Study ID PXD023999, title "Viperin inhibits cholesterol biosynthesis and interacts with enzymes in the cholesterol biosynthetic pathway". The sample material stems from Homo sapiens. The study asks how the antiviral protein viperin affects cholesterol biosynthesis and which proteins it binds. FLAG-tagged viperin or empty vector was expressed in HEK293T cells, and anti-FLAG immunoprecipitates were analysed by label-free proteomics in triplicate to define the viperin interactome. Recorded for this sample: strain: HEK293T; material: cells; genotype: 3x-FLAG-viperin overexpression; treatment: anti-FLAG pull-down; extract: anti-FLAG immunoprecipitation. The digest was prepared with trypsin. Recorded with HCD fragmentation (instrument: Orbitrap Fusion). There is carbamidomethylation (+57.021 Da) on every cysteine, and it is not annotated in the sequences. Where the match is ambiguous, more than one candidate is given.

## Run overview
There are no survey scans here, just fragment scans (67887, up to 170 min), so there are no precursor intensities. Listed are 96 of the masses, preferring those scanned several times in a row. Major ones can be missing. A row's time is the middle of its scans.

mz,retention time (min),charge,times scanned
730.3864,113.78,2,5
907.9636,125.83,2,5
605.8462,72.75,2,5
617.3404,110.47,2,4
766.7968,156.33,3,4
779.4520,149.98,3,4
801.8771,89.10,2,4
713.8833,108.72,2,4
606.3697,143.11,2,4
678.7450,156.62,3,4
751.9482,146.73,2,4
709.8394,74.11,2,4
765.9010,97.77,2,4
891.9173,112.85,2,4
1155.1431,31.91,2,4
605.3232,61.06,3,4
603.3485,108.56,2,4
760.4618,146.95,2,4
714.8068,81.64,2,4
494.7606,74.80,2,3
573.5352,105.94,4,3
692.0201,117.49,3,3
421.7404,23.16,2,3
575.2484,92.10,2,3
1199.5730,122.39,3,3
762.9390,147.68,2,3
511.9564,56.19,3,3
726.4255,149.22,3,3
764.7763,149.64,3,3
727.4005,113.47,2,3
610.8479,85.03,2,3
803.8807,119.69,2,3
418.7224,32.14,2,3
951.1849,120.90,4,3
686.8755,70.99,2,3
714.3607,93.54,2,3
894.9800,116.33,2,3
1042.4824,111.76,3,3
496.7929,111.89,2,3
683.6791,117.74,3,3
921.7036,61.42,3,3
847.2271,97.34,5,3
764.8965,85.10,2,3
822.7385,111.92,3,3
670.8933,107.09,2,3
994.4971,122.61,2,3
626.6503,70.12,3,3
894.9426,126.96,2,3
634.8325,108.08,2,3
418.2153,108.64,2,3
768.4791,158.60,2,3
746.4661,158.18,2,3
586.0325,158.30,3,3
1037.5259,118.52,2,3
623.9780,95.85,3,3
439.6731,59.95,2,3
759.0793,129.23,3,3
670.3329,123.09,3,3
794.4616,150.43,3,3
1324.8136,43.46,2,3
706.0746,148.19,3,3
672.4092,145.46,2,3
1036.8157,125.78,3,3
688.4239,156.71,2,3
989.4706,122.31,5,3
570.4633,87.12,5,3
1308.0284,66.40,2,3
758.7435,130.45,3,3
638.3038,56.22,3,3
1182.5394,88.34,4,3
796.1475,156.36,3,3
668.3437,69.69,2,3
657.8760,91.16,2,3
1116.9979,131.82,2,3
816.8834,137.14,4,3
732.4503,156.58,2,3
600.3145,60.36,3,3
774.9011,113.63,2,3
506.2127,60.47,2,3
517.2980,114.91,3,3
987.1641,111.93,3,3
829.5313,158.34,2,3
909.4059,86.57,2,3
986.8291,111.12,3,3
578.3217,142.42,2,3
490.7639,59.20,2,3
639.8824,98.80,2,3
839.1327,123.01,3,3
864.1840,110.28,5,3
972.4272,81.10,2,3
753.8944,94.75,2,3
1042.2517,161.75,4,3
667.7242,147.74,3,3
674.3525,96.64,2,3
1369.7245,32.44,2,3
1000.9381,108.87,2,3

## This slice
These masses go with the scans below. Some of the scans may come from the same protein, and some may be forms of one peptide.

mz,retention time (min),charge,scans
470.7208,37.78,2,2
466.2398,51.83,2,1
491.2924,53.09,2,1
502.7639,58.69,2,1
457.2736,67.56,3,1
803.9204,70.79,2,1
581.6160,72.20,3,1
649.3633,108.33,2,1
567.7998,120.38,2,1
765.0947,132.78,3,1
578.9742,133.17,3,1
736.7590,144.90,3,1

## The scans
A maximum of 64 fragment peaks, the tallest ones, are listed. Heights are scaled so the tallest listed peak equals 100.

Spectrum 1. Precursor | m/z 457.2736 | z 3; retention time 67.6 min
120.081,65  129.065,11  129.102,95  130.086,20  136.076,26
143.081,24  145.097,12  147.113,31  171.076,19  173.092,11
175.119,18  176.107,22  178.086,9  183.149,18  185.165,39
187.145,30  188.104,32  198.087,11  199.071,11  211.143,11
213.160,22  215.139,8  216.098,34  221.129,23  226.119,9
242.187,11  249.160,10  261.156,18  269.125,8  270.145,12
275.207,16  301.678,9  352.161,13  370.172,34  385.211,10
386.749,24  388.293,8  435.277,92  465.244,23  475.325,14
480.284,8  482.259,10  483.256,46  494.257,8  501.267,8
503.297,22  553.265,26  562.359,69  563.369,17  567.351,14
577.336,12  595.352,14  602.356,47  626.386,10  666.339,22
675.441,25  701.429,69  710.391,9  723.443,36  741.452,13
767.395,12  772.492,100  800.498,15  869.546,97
Ion assignments: 129.102 is y1-18; 130.086 is y1-17; 145.097 is int TA-28; 147.113 is y1; 173.092 is int TA; 183.149 is int IP-28; 187.145 is int TI-28; 188.104 is a2; 198.087 is b2-18; 199.071 is b2-17; 211.143 is int IP; 215.139 is int TI; 216.098 is b2; 242.187 is int LK; 269.125 is b3-18; 275.207 is y2; 370.172 is b4-18; 385.211 is int PISS; 386.749 is y7(2+); 388.293 is y3; 435.277 is y8(2+); 475.325 is y4; 482.259 is int PPISS; 483.256 is b5-18; 501.267 is b5; 562.359 is y5; 626.386 is int PISSLK; 675.441 is y6; 772.492 is y7; 869.546 is y8
Putative IDs:
  NTATIPPISSLKK (secure)

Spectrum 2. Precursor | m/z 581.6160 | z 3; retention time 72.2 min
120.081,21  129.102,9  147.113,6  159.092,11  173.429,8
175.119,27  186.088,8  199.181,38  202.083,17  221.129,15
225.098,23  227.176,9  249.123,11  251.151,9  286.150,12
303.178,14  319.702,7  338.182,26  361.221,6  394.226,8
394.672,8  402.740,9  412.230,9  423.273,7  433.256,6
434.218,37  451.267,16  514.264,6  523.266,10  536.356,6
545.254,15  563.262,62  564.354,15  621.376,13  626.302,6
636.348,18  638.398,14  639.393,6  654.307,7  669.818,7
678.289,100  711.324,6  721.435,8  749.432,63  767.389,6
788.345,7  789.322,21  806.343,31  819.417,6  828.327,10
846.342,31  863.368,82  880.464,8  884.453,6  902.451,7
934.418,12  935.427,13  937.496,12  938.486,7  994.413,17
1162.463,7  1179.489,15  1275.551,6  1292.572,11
Ion assignments: 175.119 is y1; 186.088 is int GQ; 199.181 is a2; 225.098 is int SH; 227.176 is b2; 251.151 is int HL; 286.150 is y2-17; 303.178 is y2; 338.182 is int LSH; 394.672 is y6-18(2+); 423.273 is a4; 433.256 is b4-18; 434.218 is y3; 451.267 is b4; 536.356 is a5; 545.254 is y4-18; 563.262 is y4; 564.354 is b5; 621.376 is b6; 678.289 is y5; 721.435 is a7; 749.432 is b7; 789.322 is y6-17; 806.343 is y6; 846.342 is y7-17; 863.368 is y7; 880.464 is b8; 937.496 is b9; 994.413 is y8; 1162.463 is y10-17; 1179.489 is y10; 1275.551 is y11-17; 1292.572 is y11
Putative IDs:
  LLSHLGQMGQDEMQR (secure)

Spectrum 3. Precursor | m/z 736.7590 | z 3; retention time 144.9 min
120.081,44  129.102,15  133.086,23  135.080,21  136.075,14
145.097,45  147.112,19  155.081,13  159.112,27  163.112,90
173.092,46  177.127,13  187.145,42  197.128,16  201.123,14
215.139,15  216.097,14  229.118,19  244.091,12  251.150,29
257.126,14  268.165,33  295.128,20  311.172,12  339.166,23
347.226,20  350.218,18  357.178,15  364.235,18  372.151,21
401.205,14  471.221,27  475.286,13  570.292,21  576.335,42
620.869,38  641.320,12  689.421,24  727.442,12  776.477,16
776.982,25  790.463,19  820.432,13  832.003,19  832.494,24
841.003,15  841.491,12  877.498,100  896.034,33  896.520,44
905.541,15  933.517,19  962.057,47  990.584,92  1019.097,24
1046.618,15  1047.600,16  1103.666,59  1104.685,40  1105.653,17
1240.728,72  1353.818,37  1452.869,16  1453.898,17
Ion assignments: 129.102 is y1-18; 145.097 is a2; 147.112 is y1; 155.081 is b2-18; 173.092 is b2; 187.145 is int TL-28; 197.128 is int TL-18; 201.123 is int IS; 215.139 is int TL; 216.097 is int QS; 229.118 is int LD; 244.091 is int DQ; 251.150 is int IH; 257.126 is int QQ; 268.165 is b3-18; 347.226 is y3; 350.218 is int VIH; 357.178 is int LDQ; 364.235 is int IHL; 372.151 is int DQQ; 401.205 is b4; 471.221 is int DQQV; 475.286 is y4; 576.335 is y5; 620.869 is y11(2+); 689.421 is y6; 776.477 is y14(2+); 776.982 is y14(2+) 13C; 790.463 is y7; 832.003 is y15-17(2+); 877.498 is y8; 896.034 is y16-17(2+); 962.057 is y17(2+); 990.584 is y9; 1103.666 is y10; 1240.728 is y11; 1353.818 is y12; 1452.869 is y13
Putative IDs:
  ATLDQQVVIHLISTLTQSLK (secure)

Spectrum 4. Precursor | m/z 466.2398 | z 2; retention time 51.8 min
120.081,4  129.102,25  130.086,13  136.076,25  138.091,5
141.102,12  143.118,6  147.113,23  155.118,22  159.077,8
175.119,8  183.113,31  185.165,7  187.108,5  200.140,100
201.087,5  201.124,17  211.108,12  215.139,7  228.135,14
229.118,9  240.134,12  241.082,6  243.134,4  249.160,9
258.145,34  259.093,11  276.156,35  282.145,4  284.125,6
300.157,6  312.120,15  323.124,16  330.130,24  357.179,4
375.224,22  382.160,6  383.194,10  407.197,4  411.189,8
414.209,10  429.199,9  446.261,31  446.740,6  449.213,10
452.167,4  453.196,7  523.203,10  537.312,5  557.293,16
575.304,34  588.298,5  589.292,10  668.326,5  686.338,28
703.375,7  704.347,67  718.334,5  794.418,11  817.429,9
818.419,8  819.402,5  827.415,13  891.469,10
Ion assignments: 129.102 is y1-18; 130.086 is y1-17; 147.113 is y1; 200.140 is a2; 201.087 is int EA; 201.124 is int VE-28; 211.108 is b2-17; 215.139 is int LE-28; 228.135 is b2; 229.118 is int VE; 241.082 is int EE-18; 243.134 is int LE; 258.145 is y2-18; 259.093 is int EE; 276.156 is y2; 282.145 is int EAV-18; 300.157 is int EAV; 312.120 is int EEA-18; 330.130 is int EEA; 357.179 is b3; 375.224 is y3; 429.199 is int EEAV; 446.261 is y4; 557.293 is y5-18; 575.304 is y5; 686.338 is y6-18; 704.347 is y6; 817.429 is y7
Putative IDs:
  NLEEAVEK (secure)

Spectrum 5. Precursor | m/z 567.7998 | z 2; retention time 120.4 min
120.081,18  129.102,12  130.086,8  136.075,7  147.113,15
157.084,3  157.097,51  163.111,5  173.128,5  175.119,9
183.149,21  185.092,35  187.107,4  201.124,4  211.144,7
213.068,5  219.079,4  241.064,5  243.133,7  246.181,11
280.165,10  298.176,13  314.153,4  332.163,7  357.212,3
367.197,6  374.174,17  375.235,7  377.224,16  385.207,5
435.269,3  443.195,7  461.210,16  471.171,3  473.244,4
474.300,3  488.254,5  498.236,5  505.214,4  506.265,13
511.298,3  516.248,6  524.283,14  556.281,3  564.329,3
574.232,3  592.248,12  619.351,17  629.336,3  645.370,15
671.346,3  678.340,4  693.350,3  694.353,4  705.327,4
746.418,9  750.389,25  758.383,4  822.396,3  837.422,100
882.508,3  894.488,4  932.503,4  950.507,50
Ion assignments: 129.102 is y1-18; 130.086 is y1-17; 147.113 is y1; 157.097 is a2; 173.128 is int LS-28; 183.149 is int PL-28; 185.092 is b2; 201.124 is int LS; 211.144 is int PL; 219.079 is int SM; 243.133 is int LE; 246.181 is y2; 280.165 is b3-18; 298.176 is b3; 314.153 is int LSM-18; 332.163 is int LSM; 357.212 is a4; 367.197 is b4-18; 374.174 is int MLE; 377.224 is y3; 385.207 is b4; 461.210 is int SMLE; 473.244 is int LEMV; 488.254 is y4-18; 498.236 is b5-18; 505.214 is int MLEM; 506.265 is y4; 516.248 is b5; 524.283 is y9(2+); 619.351 is y5; 629.336 is b6; 671.346 is int PLSMLE; 750.389 is y6; 758.383 is b7; 837.422 is y7; 932.503 is y8-18; 950.507 is y8
Putative IDs:
  SPLSMLEMVK (secure)

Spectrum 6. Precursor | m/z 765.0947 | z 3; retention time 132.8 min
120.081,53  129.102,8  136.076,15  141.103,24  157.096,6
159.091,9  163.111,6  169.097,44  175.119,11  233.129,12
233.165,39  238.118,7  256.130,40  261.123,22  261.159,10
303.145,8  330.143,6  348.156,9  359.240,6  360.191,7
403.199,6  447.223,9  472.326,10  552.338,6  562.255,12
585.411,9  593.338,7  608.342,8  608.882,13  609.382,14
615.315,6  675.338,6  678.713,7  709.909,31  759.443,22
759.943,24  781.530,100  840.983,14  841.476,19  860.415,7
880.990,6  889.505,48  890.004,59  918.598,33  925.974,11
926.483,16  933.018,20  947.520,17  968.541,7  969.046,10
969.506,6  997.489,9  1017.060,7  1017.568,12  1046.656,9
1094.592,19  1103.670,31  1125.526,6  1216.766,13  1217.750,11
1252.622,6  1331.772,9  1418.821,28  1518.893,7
Ion assignments: 120.081 is imm. F; 136.076 is imm. Y; 141.103 is int PA-28; 169.097 is int PA; 175.119 is y1; 233.129 is int PY-28; 233.165 is a2; 238.118 is int PAS-18; 256.130 is int PAS; 261.123 is int PY; 261.159 is b2; 330.143 is int SPY-18; 348.156 is int SPY; 359.240 is y3; 360.191 is int PYV; 447.223 is int SPYV; 472.326 is y4; 552.338 is y10(2+); 562.255 is int PYVSD; 585.411 is y5; 608.882 is y11(2+); 609.382 is y11(2+) 13C; 615.315 is int PASPYV; 675.338 is int PYVSDL; 709.909 is y13(2+); 759.443 is y14(2+); 759.943 is y14(2+) 13C; 781.530 is y7; 840.983 is y15(2+); 880.990 is y16-17(2+); 889.505 is y16(2+); 890.004 is y16(2+) 13C; 918.598 is y8; 933.018 is y17(2+); 968.541 is y18(2+); 969.046 is y18(2+) 13C; 1017.060 is y19(2+); 1017.568 is y19(2+) 13C; 1046.656 is y9; 1103.670 is y10; 1216.766 is y11; 1331.772 is y12; 1418.821 is y13
Putative IDs:
  FLPASPYVSDLGQHPVLLALR (secure)

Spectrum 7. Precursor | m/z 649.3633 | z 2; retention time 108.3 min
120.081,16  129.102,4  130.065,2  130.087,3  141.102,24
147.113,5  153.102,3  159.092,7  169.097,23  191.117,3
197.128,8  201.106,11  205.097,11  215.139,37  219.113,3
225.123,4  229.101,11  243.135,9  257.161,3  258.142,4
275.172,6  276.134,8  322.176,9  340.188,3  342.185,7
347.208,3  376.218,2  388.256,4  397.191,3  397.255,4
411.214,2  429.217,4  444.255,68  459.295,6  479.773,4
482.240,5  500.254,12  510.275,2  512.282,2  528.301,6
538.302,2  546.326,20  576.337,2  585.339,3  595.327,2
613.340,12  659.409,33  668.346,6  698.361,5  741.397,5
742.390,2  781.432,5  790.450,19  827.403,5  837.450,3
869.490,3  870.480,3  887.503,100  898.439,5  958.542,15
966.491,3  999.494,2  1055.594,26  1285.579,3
Ion assignments: 129.102 is y1-18; 130.087 is y1-17; 141.102 is int PA-28; 147.113 is y1; 169.097 is int PA; 201.106 is int PM-28; 215.139 is a2; 225.123 is b2-18; 229.101 is int PM; 243.135 is b2; 257.161 is y2-18; 258.142 is y2-17; 275.172 is y2; 322.176 is b3-18; 340.188 is b3; 342.185 is int PML; 388.256 is y3; 397.191 is int PAPM; 429.217 is int PMLS; 444.255 is y8(2+); 459.295 is y4; 479.773 is y9(2+); 500.254 is int PMLSA; 510.275 is int PAPML; 528.301 is y10(2+); 546.326 is y5; 613.340 is int PMLSAI; 659.409 is y6; 790.450 is y7; 869.490 is y8-18; 870.480 is y8-17; 887.503 is y8; 958.542 is y9; 1055.594 is y10
Putative IDs:
  ELPAPMLSAIQK (secure)
Probable co-eluting peptide: FGAVWTGDNTAEWDHLK/3 at m/z 649.64, with 205.097 is b2; 276.134 is b3; 397.255 is y3; 512.282 is y4; 698.361 is y5; 827.403 is y6; 898.439 is y7; 999.494 is y8; 1285.579 is y11

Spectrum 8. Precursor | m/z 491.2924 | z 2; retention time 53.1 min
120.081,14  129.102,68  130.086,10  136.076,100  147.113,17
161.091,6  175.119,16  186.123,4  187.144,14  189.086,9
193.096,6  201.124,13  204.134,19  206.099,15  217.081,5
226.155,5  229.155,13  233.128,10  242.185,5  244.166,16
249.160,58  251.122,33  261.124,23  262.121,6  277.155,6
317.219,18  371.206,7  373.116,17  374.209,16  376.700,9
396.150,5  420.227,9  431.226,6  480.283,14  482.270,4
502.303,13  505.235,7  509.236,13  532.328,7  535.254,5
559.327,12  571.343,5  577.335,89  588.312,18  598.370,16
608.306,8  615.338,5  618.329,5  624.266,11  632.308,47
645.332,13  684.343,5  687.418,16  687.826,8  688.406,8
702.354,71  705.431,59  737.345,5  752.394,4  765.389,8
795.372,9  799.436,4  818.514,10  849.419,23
Ion assignments: 129.102 is y1-18; 130.086 is y1-17; 136.076 is imm. Y; 147.113 is y1; 186.123 is y2-18; 204.134 is y2; 249.160 is a2; 277.155 is b2; 317.219 is y3; 374.209 is int PYL; 431.226 is int PYLG; 480.283 is y4; 502.303 is b4; 577.335 is y5; 688.406 is y6-17; 705.431 is y6; 818.514 is y7
Putative IDs:
  YIKPYLGK (secure)
Probable co-eluting peptide: DIHEELPK/2 at m/z 490.76, with 244.166 is y2; 615.338 is y5; 624.266 is b5; 737.345 is b6; 752.394 is y6

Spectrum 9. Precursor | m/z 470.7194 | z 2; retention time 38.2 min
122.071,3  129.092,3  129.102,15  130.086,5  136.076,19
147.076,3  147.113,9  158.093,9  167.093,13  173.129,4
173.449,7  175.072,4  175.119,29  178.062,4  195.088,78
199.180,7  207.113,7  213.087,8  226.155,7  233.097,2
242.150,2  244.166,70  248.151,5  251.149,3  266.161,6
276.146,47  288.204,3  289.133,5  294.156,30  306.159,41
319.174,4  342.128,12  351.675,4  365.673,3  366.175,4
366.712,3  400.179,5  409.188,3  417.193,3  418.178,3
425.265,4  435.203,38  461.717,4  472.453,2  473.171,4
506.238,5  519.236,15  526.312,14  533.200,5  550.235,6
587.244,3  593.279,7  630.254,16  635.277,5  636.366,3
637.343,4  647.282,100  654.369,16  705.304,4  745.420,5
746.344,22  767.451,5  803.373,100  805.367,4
Ion assignments: 158.093 is y1-17; 167.093 is a2; 175.119 is y1; 195.088 is b2; 213.087 is int PD; 266.161 is a3; 276.146 is b3-18; 289.133 is y2-17; 294.156 is b3; 306.159 is y2; 342.128 is int PDE; 417.193 is y3-18; 418.178 is y3-17; 435.203 is y3; 461.717 is prec-18(2+); 473.171 is int PDEM; 506.238 is b5; 533.200 is y4-17; 550.235 is y4; 630.254 is y5-17; 635.277 is b6; 647.282 is y5; 746.344 is y6; 803.373 is y7
Putative IDs:
  HGVPDEMR (secure)

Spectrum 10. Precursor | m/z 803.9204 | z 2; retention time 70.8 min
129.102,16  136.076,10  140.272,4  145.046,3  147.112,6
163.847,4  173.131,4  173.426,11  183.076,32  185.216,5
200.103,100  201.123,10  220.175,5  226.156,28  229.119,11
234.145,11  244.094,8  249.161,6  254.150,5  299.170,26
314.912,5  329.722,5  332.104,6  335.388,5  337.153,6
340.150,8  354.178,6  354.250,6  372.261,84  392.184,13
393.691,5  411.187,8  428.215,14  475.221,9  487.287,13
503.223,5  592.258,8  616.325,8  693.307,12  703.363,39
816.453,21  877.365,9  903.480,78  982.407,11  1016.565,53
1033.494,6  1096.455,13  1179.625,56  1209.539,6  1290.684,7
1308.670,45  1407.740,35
Ion assignments: 129.102 is y1-18; 136.076 is imm. Y; 147.112 is y1; 183.076 is b2-17; 200.103 is b2; 201.123 is int LS; 226.156 is int PK; 229.119 is int VE; 299.170 is b3; 354.250 is y3-18; 372.261 is y3; 392.184 is int VEY; 411.187 is b4-17; 428.215 is b4; 487.287 is y4; 616.325 is y5; 703.363 is y6; 816.453 is y7; 903.480 is y8; 1016.565 is y9; 1179.625 is y10; 1308.670 is y11; 1407.740 is y12
Putative IDs:
  AQVEYLSISEDPKK (secure)

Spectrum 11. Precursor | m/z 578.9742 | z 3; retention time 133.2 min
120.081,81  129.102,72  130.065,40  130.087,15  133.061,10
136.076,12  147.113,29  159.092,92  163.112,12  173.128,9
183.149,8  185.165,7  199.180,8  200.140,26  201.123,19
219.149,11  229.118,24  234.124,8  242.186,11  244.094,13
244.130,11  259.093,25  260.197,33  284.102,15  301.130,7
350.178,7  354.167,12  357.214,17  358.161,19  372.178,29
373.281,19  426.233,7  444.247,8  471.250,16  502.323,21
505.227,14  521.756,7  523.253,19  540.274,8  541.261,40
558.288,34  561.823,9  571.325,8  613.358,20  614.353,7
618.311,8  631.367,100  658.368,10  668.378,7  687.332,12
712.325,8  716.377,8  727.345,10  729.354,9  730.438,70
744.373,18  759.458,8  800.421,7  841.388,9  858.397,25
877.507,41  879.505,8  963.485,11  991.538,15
Ion assignments: 120.081 is imm. F; 129.102 is y1-18; 130.087 is y1-17; 147.113 is y1; 159.092 is imm. W; 201.123 is int VE-28; 229.118 is int VE; 242.186 is y2-18; 259.093 is int EE; 260.197 is y2; 301.130 is int NW; 354.167 is int EEL-18; 357.214 is b3; 358.161 is int VEE; 372.178 is int EEL; 373.281 is y3; 426.233 is b4-18; 444.247 is b4; 502.323 is y4; 505.227 is int FVEE; 540.274 is b5-18; 541.261 is b5-17; 558.288 is b5; 613.358 is y5-18; 631.367 is y5; 716.377 is a6; 727.345 is b6-17; 729.354 is b12-18(2+); 730.438 is y6; 744.373 is b6; 841.388 is b7-17; 877.507 is y7; 991.538 is y8
Putative IDs:
  KVESNWNFVEELLK (secure)

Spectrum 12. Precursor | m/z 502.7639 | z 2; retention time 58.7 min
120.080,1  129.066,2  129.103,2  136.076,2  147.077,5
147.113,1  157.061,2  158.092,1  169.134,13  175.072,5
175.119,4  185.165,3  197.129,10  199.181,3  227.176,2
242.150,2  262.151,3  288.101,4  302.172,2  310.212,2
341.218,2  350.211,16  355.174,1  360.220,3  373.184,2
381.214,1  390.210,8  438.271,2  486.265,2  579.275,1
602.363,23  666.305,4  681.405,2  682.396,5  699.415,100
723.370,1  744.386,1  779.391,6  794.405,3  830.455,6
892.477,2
Ion assignments: 147.077 is a2; 157.061 is b2-18; 158.092 is y1-17; 169.134 is int PV-28; 175.072 is b2; 175.119 is y1; 197.129 is int PV; 242.150 is int IQ; 262.151 is y2; 288.101 is b3-18; 310.212 is int PVI; 341.218 is int VIQ; 350.211 is y6(2+); 373.184 is y3-17; 390.210 is y3; 438.271 is int PVIQ; 486.265 is y4-17; 602.363 is y5; 681.405 is y6-18; 699.415 is y6; 830.455 is y7
Putative IDs:
  SSMPVIQSR (secure)

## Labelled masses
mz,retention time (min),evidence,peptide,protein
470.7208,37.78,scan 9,HGVPDEMR,MMS22L
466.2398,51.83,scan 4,NLEEAVEK,MMS22L
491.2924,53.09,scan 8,YIKPYLGK,MMS22L
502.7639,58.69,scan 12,SSMPVIQSR,MMS22L
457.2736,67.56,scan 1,NTATIPPISSLKK,MMS22L
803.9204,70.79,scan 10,AQVEYLSISEDPKK,MMS22L
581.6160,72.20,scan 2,LLSHLGQMGQDEMQR,MMS22L
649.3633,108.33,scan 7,ELPAPMLSAIQK,MMS22L
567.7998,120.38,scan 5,SPLSMLEMVK,MMS22L
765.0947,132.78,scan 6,FLPASPYVSDLGQHPVLLALR,MMS22L
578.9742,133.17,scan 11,KVESNWNFVEELLK,MMS22L
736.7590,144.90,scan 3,ATLDQQVVIHLISTLTQSLK,MMS22L

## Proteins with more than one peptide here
- Scans 1, 2, 3, 4, 5, 6, 7, 8, 9, 10, 11 and 12: 12 peptides of Protein MMS22-like (MMS22L, Q6ZRQ5). These scans cover residues 337-345, 367-388, 454-463, 840-847, 873-886, 925-932, 985-996, 1034-1067, 1183-1202 and 1223-1237 of its 1243 residues.